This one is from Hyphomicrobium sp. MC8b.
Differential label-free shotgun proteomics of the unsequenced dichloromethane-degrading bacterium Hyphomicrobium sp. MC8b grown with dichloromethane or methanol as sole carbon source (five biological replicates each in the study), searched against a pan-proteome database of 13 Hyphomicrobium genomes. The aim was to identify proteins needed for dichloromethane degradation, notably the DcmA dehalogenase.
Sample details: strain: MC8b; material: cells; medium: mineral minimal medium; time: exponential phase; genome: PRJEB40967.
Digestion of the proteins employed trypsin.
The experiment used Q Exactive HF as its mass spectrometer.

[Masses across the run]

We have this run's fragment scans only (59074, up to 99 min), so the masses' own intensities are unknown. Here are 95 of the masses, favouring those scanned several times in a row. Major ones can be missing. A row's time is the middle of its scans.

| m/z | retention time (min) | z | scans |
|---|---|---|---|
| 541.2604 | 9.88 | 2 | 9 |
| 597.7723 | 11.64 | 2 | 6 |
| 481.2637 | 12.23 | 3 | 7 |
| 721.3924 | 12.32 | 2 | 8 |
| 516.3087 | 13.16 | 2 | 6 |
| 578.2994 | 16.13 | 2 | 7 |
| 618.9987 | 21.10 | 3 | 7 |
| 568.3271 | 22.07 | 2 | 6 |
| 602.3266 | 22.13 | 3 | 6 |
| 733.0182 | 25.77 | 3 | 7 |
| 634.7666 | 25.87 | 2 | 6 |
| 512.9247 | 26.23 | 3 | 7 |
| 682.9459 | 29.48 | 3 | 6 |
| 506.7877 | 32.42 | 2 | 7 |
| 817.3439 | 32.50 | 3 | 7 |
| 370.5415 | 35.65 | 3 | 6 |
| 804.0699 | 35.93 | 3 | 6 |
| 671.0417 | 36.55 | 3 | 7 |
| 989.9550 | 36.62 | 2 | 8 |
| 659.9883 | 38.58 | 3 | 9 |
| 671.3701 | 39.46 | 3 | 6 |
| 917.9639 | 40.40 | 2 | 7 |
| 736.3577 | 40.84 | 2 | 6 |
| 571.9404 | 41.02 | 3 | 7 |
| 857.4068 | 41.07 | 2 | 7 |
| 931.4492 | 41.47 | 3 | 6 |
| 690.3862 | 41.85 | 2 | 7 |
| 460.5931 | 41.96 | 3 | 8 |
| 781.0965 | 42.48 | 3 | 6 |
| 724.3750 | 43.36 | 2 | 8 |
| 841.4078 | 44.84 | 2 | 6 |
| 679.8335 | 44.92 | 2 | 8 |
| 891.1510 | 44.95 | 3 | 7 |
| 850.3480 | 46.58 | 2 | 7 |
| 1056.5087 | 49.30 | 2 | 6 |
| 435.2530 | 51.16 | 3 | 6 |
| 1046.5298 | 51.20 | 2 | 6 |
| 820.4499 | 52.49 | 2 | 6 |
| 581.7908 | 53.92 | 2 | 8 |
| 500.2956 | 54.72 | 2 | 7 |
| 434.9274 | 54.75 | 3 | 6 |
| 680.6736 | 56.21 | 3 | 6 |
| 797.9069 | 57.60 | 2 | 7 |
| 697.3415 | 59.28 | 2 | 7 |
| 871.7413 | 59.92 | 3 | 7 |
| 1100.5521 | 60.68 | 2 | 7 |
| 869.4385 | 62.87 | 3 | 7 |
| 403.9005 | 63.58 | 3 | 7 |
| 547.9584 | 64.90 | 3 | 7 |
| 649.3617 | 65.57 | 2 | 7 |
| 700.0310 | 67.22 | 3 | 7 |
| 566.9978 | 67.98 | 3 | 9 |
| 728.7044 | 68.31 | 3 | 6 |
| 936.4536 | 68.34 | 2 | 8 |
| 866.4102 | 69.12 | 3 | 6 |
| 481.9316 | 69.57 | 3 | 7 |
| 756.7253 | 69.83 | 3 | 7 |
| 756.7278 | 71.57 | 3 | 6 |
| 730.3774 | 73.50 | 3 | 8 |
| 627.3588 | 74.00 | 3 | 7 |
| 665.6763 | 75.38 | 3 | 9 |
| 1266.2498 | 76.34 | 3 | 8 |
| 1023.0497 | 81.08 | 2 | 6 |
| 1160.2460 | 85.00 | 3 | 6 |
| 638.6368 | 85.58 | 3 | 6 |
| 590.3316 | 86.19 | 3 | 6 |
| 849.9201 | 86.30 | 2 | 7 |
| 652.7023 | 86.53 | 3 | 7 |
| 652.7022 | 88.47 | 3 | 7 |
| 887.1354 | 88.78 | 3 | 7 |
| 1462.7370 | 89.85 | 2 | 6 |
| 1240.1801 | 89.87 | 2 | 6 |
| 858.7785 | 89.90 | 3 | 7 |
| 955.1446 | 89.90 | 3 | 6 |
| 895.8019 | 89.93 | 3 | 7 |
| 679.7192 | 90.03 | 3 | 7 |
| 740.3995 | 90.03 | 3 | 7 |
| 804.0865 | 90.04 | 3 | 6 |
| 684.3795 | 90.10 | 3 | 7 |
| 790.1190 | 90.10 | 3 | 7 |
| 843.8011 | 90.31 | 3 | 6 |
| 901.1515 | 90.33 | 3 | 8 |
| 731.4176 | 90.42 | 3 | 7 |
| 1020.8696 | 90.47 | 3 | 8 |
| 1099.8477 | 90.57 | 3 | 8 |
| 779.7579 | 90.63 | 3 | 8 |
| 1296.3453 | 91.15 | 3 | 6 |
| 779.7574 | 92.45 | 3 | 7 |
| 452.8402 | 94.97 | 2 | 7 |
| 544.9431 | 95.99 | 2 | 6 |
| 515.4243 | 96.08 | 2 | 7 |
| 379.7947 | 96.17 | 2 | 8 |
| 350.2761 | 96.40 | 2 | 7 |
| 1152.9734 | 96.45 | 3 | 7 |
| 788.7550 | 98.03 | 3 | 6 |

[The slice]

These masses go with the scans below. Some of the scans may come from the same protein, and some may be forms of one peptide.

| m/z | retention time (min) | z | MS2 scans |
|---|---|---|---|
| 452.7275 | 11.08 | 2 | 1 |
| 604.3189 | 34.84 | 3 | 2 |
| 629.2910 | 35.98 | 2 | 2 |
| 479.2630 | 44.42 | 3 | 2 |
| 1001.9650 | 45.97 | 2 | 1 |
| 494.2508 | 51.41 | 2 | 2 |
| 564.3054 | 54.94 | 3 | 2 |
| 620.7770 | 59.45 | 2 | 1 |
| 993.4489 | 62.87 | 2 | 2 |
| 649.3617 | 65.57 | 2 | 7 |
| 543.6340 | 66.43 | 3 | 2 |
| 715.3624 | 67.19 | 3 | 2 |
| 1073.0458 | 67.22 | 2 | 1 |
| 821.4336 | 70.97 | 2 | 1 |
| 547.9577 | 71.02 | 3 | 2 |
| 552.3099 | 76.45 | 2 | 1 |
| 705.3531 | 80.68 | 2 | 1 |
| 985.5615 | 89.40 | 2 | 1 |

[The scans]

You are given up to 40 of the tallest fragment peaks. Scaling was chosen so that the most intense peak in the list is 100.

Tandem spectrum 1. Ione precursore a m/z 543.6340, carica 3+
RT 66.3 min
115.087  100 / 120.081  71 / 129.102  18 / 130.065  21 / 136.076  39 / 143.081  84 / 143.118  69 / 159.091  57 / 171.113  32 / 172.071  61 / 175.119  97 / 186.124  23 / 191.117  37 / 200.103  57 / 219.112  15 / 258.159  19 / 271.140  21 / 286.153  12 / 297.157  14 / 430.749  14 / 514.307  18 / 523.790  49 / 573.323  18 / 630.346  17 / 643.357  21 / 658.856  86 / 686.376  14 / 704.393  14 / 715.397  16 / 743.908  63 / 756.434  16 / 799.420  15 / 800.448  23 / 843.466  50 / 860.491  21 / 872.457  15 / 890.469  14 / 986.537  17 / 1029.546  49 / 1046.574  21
What each peak is: 175.119 = y1+ +R, 860.491 = y7+, 430.749 = y7++, 1046.574 = y8+ +W, 523.790 = y8++, 573.323 = y9++ +V, 630.346 = y10++ +N, 658.856 = y11++ +G, 715.397 = y12++ +L, 743.908 = y13++ +G, 143.081 = b2+ +AA, 200.103 = b3+ +G, 514.307 = y4-NH3+, 643.357 = y5-NH3+, 756.434 = y6-NH3+, 843.466 = y7-NH3+, 1029.546 = y8-NH3+, 115.087 = a2+, 143.118 = internal GL-CO, 171.113 = internal GL, 172.071 = internal GN, 258.159 = internal VW-CO, 271.140 = internal GNV, 286.153 = internal VW, 159.091 = imm(W)
Peptide: AAGLGNVWSLESLRR
Match confidence: 99%

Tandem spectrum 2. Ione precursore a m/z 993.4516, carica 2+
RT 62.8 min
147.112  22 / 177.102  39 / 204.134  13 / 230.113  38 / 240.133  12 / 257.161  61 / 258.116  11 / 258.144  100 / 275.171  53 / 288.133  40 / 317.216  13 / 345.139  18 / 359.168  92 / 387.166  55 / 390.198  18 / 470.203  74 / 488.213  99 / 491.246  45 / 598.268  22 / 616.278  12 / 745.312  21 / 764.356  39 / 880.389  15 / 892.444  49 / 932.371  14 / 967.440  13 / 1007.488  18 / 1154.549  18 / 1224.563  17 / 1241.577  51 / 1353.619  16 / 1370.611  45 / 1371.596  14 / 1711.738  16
What each peak is: 147.112 = y1+ +K, 275.171 = y2+ +Q, 390.198 = y3+ +D, 491.246 = y4+ +T, 764.356 = y6+ +C(cam)L, 892.444 = y7+ +K, 1007.488 = y8+ +D, 1154.549 = y9+ +F, 1241.577 = y10+ +S, 1370.611 = y11+ +E, 387.166 = b4+, 488.213 = b5+ +T, 616.278 = b6+ +Q, 745.312 = b7+ +E, 1711.738 = b15+, 257.161 = y2-H2O+, 258.144 = y2-NH3+, 1224.563 = y10-NH3+, 470.203 = b5-H2O+, 598.268 = b6-H2O+, 359.168 = a4+, 230.113 = internal TQ, 345.139 = internal QES
Peptide: (pyro)-QAGFTQESFDKC(cam)LTDQK
Match confidence: 99%

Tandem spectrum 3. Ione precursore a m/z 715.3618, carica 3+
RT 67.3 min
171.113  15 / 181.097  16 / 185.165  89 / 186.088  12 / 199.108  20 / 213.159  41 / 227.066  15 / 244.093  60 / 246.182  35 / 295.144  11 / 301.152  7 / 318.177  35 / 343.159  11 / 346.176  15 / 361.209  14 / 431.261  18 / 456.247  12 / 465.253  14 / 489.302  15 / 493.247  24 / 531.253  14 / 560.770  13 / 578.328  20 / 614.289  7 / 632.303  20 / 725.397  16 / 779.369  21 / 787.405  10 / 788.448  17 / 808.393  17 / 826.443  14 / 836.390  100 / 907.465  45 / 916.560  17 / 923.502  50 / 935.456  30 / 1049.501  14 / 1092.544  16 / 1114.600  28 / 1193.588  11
What each peak is: 318.177 = y3+ +NGK, 431.261 = y4+ +I, 578.328 = y5+ +F, 725.397 = y6+ +F, 826.443 = y7+ +T, 923.502 = y8+ +P, 531.253 = b5+, 632.303 = b6+ +T, 779.369 = b7+ +F, 836.390 = b8+ +G, 935.456 = b9+ +V, 1049.501 = b10+ +N, 560.770 = b11++ +A, 301.152 = y3-NH3+, 614.289 = b6-H2O+, 808.393 = a8+, 907.465 = a9+, 346.176 = internal PTF, 493.247 = internal PTFF
Peptide: TRASDTFGVNATPTFFINGK
Match confidence: 99%

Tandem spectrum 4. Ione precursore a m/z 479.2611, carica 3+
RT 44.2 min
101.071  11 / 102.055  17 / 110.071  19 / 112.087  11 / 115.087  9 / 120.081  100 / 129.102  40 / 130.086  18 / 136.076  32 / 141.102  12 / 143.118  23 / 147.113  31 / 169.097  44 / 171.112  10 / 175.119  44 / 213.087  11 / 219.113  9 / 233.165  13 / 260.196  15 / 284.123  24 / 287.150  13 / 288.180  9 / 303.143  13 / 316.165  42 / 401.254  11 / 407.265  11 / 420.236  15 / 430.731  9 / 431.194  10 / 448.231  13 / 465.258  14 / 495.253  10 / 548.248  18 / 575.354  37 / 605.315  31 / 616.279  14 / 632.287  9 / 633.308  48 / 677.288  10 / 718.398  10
What each peak is: 147.113 = y1+ +K, 260.196 = y2+ +I, 407.265 = y3+ +F, 575.354 = y5+ +PA, 288.180 = y5++, 448.231 = b4+, 633.308 = b6+ +QG, 129.102 = y1-H2O+, 130.086 = y1-NH3+, 303.143 = b2-NH3+, 616.279 = b6-NH3+, 420.236 = a4+, 605.315 = a6+, 141.102 = internal PA-CO, 143.118 = internal GL-CO, 169.097 = internal PA, 171.112 = internal GL, 213.087 = internal DP, 219.113 = internal AF, 284.123 = internal DPA, 316.165 = internal PAF, 431.194 = internal DPAF, 101.071 = imm(Q), 112.087 = imm(R-NH3), 120.081 = imm(F), 136.076 = imm(Y)
Peptide: YRGAQGLDPAFIK
Match confidence: 99%

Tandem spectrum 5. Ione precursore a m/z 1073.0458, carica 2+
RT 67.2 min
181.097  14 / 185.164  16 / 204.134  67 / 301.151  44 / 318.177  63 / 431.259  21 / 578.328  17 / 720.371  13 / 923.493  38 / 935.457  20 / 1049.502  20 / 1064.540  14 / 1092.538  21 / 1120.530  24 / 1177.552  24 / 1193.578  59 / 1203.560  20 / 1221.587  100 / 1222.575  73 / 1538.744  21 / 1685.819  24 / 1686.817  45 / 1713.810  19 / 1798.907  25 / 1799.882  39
What each peak is: 204.134 = y2+ +GK, 318.177 = y3+ +N, 431.259 = y4+ +I, 578.328 = y5+ +F, 923.493 = y8+ +PTF, 935.457 = b9+, 1049.502 = b10+ +N, 1120.530 = b11+ +A, 1221.587 = b12+ +T, 1713.810 = b16+, 301.151 = y3-NH3+, 1203.560 = b12-H2O+, 1092.538 = a11+, 1685.819 = a16+, 720.371 = internal PTFFIN, 1686.817 = a16+ iso1
Peptide: TRASDTFGVNATPTFFINGK at M+1
Match confidence: 90%

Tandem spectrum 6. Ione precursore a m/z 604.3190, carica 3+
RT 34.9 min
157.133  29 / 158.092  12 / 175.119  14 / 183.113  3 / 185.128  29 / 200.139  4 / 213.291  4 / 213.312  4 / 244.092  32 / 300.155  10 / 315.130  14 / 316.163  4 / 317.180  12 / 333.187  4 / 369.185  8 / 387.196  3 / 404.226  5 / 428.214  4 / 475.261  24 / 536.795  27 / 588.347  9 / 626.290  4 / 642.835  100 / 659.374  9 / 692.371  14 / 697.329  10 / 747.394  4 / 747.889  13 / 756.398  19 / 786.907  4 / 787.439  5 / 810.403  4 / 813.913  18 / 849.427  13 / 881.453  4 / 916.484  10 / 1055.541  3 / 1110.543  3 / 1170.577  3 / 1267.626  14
What each peak is: 175.119 = y1+ +R, 333.187 = y3+ +TG, 404.226 = y4+ +A, 475.261 = y5+ +A, 588.347 = y6+ +L, 659.374 = y7+ +A, 787.439 = y8+ +Q, 916.484 = y9+ +E, 536.795 = y10++ +R, 642.835 = y12++ +PD, 692.371 = y13++ +V, 756.398 = y14++ +Q, 813.913 = y15++ +D, 849.427 = y16++ +A, 185.128 = b2+ +LA, 300.155 = b3+ +D, 428.214 = b4+ +Q, 158.092 = y1-NH3+, 316.163 = y3-NH3+, 387.196 = y4-NH3+, 1170.577 = y11-NH3+, 1267.626 = y12-NH3+, 747.394 = y14-H2O++, 747.889 = y14-NH3++, 810.403 = b16-NH3++, 157.133 = a2+, 244.092 = internal DQ, 315.130 = internal ADQ, 369.185 = internal PDR, 626.290 = internal PDREQ, 697.329 = internal PDREQA
Peptide: LADQVPDREQALAATGR
Match confidence: 99%

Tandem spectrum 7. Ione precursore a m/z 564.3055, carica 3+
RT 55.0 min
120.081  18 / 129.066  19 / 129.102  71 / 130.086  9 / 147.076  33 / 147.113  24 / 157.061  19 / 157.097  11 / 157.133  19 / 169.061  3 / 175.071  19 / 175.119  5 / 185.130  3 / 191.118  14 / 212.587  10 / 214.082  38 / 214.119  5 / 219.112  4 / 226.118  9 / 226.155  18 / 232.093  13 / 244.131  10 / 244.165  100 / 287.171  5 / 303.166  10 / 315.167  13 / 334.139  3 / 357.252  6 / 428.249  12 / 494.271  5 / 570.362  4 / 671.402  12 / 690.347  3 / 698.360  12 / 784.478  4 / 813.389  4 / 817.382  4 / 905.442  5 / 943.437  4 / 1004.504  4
What each peak is: none
Peptide: unassigned

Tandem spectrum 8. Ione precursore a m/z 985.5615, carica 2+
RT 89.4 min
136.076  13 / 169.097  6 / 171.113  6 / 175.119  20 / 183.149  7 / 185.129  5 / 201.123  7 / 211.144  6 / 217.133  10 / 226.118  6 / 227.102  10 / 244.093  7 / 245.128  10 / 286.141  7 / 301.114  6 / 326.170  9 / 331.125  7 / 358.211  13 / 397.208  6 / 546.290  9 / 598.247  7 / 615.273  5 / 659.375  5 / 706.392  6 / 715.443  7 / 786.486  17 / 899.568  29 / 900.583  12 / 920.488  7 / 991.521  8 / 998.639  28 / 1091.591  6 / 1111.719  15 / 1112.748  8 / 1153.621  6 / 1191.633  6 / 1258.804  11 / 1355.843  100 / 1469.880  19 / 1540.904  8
What each peak is: none
Peptide: not identified

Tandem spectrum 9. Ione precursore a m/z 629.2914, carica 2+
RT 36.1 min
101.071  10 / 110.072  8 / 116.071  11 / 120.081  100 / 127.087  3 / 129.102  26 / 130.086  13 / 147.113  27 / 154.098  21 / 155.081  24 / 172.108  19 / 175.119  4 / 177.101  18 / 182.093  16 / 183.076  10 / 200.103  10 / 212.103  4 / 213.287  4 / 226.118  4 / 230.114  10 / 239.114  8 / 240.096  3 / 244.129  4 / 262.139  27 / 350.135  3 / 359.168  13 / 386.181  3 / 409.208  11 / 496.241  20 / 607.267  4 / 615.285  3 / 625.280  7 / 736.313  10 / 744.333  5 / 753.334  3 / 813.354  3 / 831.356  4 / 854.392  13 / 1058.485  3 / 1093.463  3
What each peak is: 147.113 = y1+ +K, 262.139 = y2+ +D, 409.208 = y3+ +F, 496.241 = y4+ +S, 625.280 = y5+ +E, 753.334 = y6+ +Q, 854.392 = y7+ +T, 1058.485 = y9+ +GF, 200.103 = b2+ +QA, 129.102 = y1-H2O+, 130.086 = y1-NH3+, 244.129 = y2-H2O+, 607.267 = y5-H2O+, 736.313 = y6-NH3+, 182.093 = b2-H2O+, 183.076 = b2-NH3+, 239.114 = b3-H2O+, 240.096 = b3-NH3+, 386.181 = b4-H2O+, 615.285 = b6-H2O+, 744.333 = b7-H2O+, 831.356 = b8-H2O+, 1093.463 = b10-H2O+, 101.071 = a1+, 172.108 = a2+, 212.103 = internal TQ-H2O, 230.114 = internal TQ, 350.135 = internal SFD, 120.081 = imm(F)
Peptide: QAGFTQESFDK
Match confidence: 99%

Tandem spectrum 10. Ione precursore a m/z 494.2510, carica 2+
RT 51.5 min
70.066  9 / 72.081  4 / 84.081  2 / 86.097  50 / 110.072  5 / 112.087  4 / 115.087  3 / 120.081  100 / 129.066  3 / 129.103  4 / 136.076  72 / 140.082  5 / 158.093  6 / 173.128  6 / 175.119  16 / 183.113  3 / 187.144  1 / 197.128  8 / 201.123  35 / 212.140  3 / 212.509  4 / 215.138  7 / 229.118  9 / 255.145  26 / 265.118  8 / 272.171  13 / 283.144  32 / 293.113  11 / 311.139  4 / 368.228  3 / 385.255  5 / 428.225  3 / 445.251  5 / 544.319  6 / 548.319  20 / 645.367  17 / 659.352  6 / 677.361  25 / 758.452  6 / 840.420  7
What each peak is: 175.119 = y1+ +R, 272.171 = y2+ +P, 385.255 = y3+ +L, 548.319 = y4+ +Y, 677.361 = y5+ +E, 840.420 = y6+ +Y, 311.139 = b2+ +FY, 158.093 = y1-NH3+, 255.145 = y2-NH3+, 368.228 = y3-NH3+, 659.352 = y5-H2O+, 283.144 = a2+, 265.118 = internal YE-CO, 293.113 = internal YE, 70.066 = imm(P), 86.097 = imm(L/I), 112.087 = imm(R-NH3), 120.081 = imm(F), 136.076 = imm(Y)
Peptide: FYEYLPR
Match confidence: 99%

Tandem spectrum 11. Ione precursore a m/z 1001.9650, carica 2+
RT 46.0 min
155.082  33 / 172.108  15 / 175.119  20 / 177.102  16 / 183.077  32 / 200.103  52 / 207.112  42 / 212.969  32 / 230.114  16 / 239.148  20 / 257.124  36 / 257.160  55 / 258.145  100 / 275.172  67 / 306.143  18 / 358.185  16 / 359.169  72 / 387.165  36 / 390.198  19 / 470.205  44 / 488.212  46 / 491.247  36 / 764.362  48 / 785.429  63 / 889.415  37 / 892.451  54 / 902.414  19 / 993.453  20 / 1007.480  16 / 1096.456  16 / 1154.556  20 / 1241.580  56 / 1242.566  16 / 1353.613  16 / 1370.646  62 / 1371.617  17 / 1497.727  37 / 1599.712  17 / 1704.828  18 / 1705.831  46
Relative to scan 2, the neutral mass is about 17.03 Da heavier. The peaks in common include that scan's y2+, y3+, y4+, y6+, y7+, y8+, y9+ and y10+.
What each peak is: 275.172 = y2+ +QK, 390.198 = y3+ +D, 491.247 = y4+ +T, 764.362 = y6+ +C(cam)L, 892.451 = y7+ +K, 1007.480 = y8+ +D, 1154.556 = y9+ +F, 1241.580 = y10+ +S, 1370.646 = y11+ +E, 1599.712 = y13+ +TQ, 902.414 = y15++ +GF, 200.103 = b2+ +QA, 257.124 = b3+ +G, 257.160 = y2-H2O+, 258.145 = y2-NH3+, 1353.613 = y11-NH3+, 183.077 = b2-NH3+, 387.165 = b4-NH3+, 488.212 = b5-NH3+, 172.108 = a2+, 993.453 = parent-NH3++, 230.114 = internal TQ, 306.143 = internal GFT
Peptide: QAGFTQESFDKC(cam)LTDQK
Match confidence: 99%

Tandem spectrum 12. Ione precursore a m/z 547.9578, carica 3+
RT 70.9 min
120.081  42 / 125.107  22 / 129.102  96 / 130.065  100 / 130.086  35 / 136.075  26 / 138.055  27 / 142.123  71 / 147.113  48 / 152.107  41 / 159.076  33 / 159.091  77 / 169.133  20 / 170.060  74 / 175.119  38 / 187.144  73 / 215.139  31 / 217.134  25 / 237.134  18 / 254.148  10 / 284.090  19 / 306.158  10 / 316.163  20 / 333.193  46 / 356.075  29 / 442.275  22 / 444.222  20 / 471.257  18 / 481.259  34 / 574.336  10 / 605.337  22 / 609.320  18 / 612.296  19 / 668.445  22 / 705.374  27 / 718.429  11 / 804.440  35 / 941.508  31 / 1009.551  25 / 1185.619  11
What each peak is: 147.113 = y1+ +K, 333.193 = y2+ +W, 574.336 = y4+ +IQ, 705.374 = y5+ +M, 804.440 = y6+ +V, 941.508 = y7+ +H, 471.257 = y7++, 1185.619 = y9+ +PF, 215.139 = b2+ +LT, 129.102 = y1-H2O+, 130.086 = y1-NH3+, 316.163 = y2-NH3+, 444.222 = y3-NH3+, 254.148 = b3-H2O+, 187.144 = a2+, 481.259 = internal PFHV, 612.296 = internal PFHVM, 120.081 = imm(F), 159.091 = imm(W)
Peptide: LTGANPFHVMIQWK
Match confidence: 99%

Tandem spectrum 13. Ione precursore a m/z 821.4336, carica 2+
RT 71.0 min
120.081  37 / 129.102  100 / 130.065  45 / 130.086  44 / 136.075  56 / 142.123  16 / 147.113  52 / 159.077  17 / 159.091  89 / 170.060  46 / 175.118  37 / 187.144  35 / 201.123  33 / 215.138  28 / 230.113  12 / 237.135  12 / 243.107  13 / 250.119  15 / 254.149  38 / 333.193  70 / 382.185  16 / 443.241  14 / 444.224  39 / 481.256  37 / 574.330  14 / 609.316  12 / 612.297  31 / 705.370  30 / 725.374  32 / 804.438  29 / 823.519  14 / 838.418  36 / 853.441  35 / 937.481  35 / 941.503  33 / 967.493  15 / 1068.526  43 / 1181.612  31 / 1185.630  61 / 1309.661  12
Same neutral mass as scan 12, at another charge and at about the same time. Recurring here: that scan's b2+, y1+, y2+, y4+, y5+, y6+, y7+ and y9+.
What each peak is: 147.113 = y1+ +K, 333.193 = y2+ +W, 574.330 = y4+ +IQ, 705.370 = y5+ +M, 804.438 = y6+ +V, 941.503 = y7+ +H, 1185.630 = y9+ +PF, 215.138 = b2+ +LT, 838.418 = b8+, 937.481 = b9+ +V, 1068.526 = b10+ +M, 1181.612 = b11+ +I, 1309.661 = b12+ +Q, 129.102 = y1-H2O+, 130.086 = y1-NH3+, 443.241 = y3-H2O+, 444.224 = y3-NH3+, 254.149 = b3-H2O+, 187.144 = a2+, 159.077 = internal TG, 230.113 = internal TGA, 237.135 = internal HV, 243.107 = internal GAN, 382.185 = internal PFH, 481.256 = internal PFHV, 612.297 = internal PFHVM, 725.374 = internal PFHVMI, 120.081 = imm(F), 159.091 = imm(W)
Peptide: LTGANPFHVMIQWK
Match confidence: 99%

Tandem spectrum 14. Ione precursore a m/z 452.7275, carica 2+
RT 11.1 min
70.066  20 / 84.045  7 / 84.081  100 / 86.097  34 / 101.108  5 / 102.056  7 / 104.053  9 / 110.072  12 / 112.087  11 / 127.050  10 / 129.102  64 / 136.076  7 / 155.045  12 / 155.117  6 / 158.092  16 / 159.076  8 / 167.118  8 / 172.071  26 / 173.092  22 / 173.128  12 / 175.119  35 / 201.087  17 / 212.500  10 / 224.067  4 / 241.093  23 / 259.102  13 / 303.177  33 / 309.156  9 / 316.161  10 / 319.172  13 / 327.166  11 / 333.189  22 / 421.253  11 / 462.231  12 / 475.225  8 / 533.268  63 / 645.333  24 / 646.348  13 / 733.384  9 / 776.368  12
What each peak is: 175.119 = y1+ +R, 333.189 = y3+ +TG, 462.231 = y4+ +E, 533.268 = y5+ +A, 646.348 = y6+ +I, 733.384 = y7+ +S, 172.071 = b2+ +GN, 259.102 = b3+ +S, 158.092 = y1-NH3+, 316.161 = y3-NH3+, 155.045 = b2-NH3+, 241.093 = b3-H2O+, 84.045 = imm(E-H2O), 86.097 = imm(L/I), 102.056 = imm(E), 112.087 = imm(R-NH3)
Peptide: GNSIAETGR
Match confidence: 99%
Probably mixed in: KMGIGDGAR, 2+, precursor 452.74. Ions: 303.177 = y3+, 475.225 = y5+, 645.333 = y7+, 776.368 = y8+

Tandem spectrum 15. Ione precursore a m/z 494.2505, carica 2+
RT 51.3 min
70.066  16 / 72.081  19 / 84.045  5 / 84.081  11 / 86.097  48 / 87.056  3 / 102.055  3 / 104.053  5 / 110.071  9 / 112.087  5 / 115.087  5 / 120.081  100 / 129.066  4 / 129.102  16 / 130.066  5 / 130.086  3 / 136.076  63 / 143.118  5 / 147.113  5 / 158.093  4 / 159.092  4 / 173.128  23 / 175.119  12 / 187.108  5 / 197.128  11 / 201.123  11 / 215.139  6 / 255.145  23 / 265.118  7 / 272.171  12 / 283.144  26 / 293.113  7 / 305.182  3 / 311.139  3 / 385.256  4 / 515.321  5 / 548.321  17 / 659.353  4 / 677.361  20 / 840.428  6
Same precursor as scan 10 and at about the same time. The peaks in common include scan 10's b2+, y1+, y2+, y3+, y4+, y5+ and y6+.
What each peak is: 175.119 = y1+ +R, 272.171 = y2+ +P, 385.256 = y3+ +L, 548.321 = y4+ +Y, 677.361 = y5+ +E, 840.428 = y6+ +Y, 311.139 = b2+ +FY, 158.093 = y1-NH3+, 255.145 = y2-NH3+, 659.353 = y5-H2O+, 283.144 = a2+, 265.118 = internal YE-CO, 293.113 = internal YE, 70.066 = imm(P), 84.045 = imm(E-H2O), 86.097 = imm(L/I), 102.055 = imm(E), 112.087 = imm(R-NH3), 120.081 = imm(F), 136.076 = imm(Y)
Peptide: FYEYLPR
Match confidence: 99%

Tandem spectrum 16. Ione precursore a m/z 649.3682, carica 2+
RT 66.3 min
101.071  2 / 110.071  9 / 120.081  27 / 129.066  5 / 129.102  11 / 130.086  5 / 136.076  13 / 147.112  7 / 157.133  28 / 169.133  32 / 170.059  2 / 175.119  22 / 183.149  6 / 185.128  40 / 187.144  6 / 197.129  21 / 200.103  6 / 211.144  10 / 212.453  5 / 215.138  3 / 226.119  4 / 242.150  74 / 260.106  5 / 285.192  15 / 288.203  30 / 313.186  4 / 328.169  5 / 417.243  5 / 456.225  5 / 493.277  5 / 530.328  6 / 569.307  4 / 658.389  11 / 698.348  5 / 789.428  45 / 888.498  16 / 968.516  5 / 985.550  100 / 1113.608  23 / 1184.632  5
What each peak is: 175.119 = y1+ +R, 288.203 = y2+ +I, 417.243 = y3+ +E, 530.328 = y4+ +L, 658.389 = y5+ +Q, 789.428 = y6+ +M, 888.498 = y7+ +V, 985.550 = y8+ +P, 493.277 = y8++, 1113.608 = y10+ +GA, 185.128 = b2+ +LA, 242.150 = b3+ +G, 313.186 = b4+ +A, 968.516 = y8-NH3+, 157.133 = a2+, 285.192 = a4+, 129.066 = internal AG, 169.133 = internal PV-CO, 197.129 = internal PV, 200.103 = internal AGA, 226.119 = internal GAP, 260.106 = internal MQ, 328.169 = internal PVM, 456.225 = internal PVMQ, 569.307 = internal PVMQL, 101.071 = imm(Q)
Peptide: LAGAPVMQLEIR
Match confidence: 99%

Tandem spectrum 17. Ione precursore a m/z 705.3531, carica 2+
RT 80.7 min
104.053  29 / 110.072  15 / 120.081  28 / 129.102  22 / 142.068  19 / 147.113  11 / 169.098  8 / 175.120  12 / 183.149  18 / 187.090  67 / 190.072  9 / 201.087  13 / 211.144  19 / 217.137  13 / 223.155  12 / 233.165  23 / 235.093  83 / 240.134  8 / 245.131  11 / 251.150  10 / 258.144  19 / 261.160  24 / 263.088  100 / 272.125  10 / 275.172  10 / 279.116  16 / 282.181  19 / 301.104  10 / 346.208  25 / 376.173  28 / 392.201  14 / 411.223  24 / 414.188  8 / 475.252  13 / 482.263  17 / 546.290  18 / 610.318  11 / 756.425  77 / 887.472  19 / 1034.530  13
What each peak is: 147.113 = y1+ +K, 275.172 = y2+ +Q, 346.208 = y3+ +A, 475.252 = y4+ +E, 546.290 = y5+ +A, 756.425 = y7+ +PL, 887.472 = y8+ +M, 1034.530 = y9+ +F, 263.088 = b2+ +MM, 376.173 = b3+ +I, 129.102 = y1-H2O+, 258.144 = y2-NH3+, 235.093 = a2+, 183.149 = internal PL-CO, 201.087 = internal AE, 211.144 = internal PL, 217.137 = internal MI-CO, 233.165 = internal IF-CO, 245.131 = internal MI, 261.160 = internal IF, 272.125 = internal AEA, 279.116 = internal FM, 282.181 = internal PLA, 392.201 = internal MIF, 411.223 = internal PLAE, 482.263 = internal PLAEA, 610.318 = internal PLAEAQ, 104.053 = imm(M), 120.081 = imm(F)
Peptide: MMIFMPLAEAQK
Match confidence: 99%

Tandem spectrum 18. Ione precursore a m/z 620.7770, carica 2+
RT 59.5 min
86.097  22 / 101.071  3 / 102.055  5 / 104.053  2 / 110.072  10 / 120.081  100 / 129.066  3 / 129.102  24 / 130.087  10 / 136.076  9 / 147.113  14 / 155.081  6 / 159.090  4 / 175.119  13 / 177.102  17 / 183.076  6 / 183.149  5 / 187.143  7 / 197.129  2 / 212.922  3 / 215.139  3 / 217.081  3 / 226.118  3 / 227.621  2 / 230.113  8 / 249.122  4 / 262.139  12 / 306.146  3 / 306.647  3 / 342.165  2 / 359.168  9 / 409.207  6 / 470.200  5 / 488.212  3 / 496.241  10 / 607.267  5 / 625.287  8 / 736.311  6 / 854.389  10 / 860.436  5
Relative to scan 9, the neutral mass is about 17.03 Da lighter. The peaks in common include scan 9's y1+, y2+, y3+, y4+, y5+ and y7+. Shifted by that mass: that scan's b2+ to 183.076.
What each peak is: 147.113 = y1+ +K, 262.139 = y2+ +D, 409.207 = y3+ +F, 496.241 = y4+ +S, 625.287 = y5+ +E, 854.389 = y7+ +TQ, 183.076 = b2+ +(pyro)-QA, 488.212 = b5+ +GFT, 129.102 = y1-H2O+, 130.087 = y1-NH3+, 607.267 = y5-H2O+, 736.311 = y6-NH3+, 470.200 = b5-H2O+, 155.081 = a2+, 129.066 = internal AG, 217.081 = internal ES, 230.113 = internal TQ, 249.122 = internal FT, 306.146 = internal GFT, 101.071 = imm(Q), 102.055 = imm(E), 120.081 = imm(F)
Peptide: (pyro)-QAGFTQESFDK
Match confidence: 99%

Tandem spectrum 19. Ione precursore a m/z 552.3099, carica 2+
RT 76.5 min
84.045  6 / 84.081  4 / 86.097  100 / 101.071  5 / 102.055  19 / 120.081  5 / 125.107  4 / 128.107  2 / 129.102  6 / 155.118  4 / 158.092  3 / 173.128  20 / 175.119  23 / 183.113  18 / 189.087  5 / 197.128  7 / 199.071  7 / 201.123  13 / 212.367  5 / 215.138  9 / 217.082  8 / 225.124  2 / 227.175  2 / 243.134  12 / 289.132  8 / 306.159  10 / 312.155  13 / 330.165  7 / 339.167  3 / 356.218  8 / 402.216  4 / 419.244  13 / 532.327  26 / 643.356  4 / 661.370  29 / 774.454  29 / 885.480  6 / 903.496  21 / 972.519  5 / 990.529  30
What each peak is: 175.119 = y1+ +R, 306.159 = y2+ +M, 419.244 = y3+ +L, 532.327 = y4+ +L, 661.370 = y5+ +E, 774.454 = y6+ +L, 903.496 = y7+ +E, 990.529 = y8+ +S, 201.123 = b2+ +LS, 330.165 = b3+ +E, 158.092 = y1-NH3+, 289.132 = y2-NH3+, 402.216 = y3-NH3+, 643.356 = y5-H2O+, 885.480 = y7-H2O+, 972.519 = y8-H2O+, 183.113 = b2-H2O+, 312.155 = b3-H2O+, 173.128 = a2+, 189.087 = internal SE-CO, 199.071 = internal SE-H2O, 215.138 = internal EL-CO, 217.082 = internal SE, 225.124 = internal EL-H2O, 227.175 = internal LL, 243.134 = internal EL, 356.218 = internal LEL, 84.045 = imm(E-H2O), 86.097 = imm(L/I), 102.055 = imm(E)
Peptide: LSELELLMR
Match confidence: 99%

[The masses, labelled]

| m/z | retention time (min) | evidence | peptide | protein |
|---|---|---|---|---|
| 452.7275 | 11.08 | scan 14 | GNSIAETGR | Glutamate--putrescine ligase (A0A1I7NF67) |
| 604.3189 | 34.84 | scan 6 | LADQVPDREQALAATGR | SSD domain-containing protein (A0A1I7NWS8) |
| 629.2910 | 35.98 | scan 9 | QAGFTQESFDK | DSBA oxidoreductase (N0BAG4) |
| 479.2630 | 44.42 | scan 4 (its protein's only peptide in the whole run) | YRGAQGLDPAFIK | Microcin C transport system permease protein (A0A1I7MVJ1) (rests on one peptide) |
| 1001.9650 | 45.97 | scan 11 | QAGFTQESFDKC(cam)LTDQK | DSBA oxidoreductase (N0BAG4) |
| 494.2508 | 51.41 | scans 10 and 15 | FYEYLPR | Putative NADH dehydrogenase/NAD(P)H nitroreductase HYPDE_41503 (N0BAD3) |
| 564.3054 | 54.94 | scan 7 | no label | - |
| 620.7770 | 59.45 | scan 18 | (pyro)-QAGFTQESFDK | DSBA oxidoreductase (N0BAG4) |
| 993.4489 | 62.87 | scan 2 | (pyro)-QAGFTQESFDKC(cam)LTDQK | DSBA oxidoreductase (N0BAG4) |
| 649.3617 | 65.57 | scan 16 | LAGAPVMQLEIR | SSD domain-containing protein (A0A1I7NWS8) |
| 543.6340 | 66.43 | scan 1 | AAGLGNVWSLESLRR | SSD domain-containing protein (A0A1I7NWS8) |
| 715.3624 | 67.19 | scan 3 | TRASDTFGVNATPTFFINGK | DSBA oxidoreductase (N0BAG4) |
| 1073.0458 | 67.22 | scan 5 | TRASDTFGVNATPTFFINGK at M+1 | DSBA oxidoreductase (N0BAG4) |
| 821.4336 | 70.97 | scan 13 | LTGANPFHVMIQWK | SSD domain-containing protein (A0A1I7NWS8) |
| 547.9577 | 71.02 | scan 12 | LTGANPFHVMIQWK | SSD domain-containing protein (A0A1I7NWS8) |
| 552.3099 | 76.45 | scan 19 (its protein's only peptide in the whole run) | LSELELLMR | Uncharacterized protein (A0A1I7N1X0) (rests on one peptide) |
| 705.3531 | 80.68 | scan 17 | MMIFMPLAEAQK | Lipoprotein-releasing system permease protein (A0A1I7NG13) |
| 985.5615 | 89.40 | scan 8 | no label | - |

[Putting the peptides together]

- Scans 1, 6, 12, 13 and 16: 4 peptides of SSD domain-containing protein (SAMN04488557_4145, A0A1I7NWS8, Hyphomicrobium facile). These scans cover residues 211-222, 444-460, 465-478 and 502-516 of its 770 residues.
- Scans 2, 3, 5, 9, 11 and 18: 3 peptides of DSBA oxidoreductase (HYPDE_37953, N0BAG4, Hyphomicrobium denitrificans). These scans cover residues 166-182 and 192-211 of its 233 residues.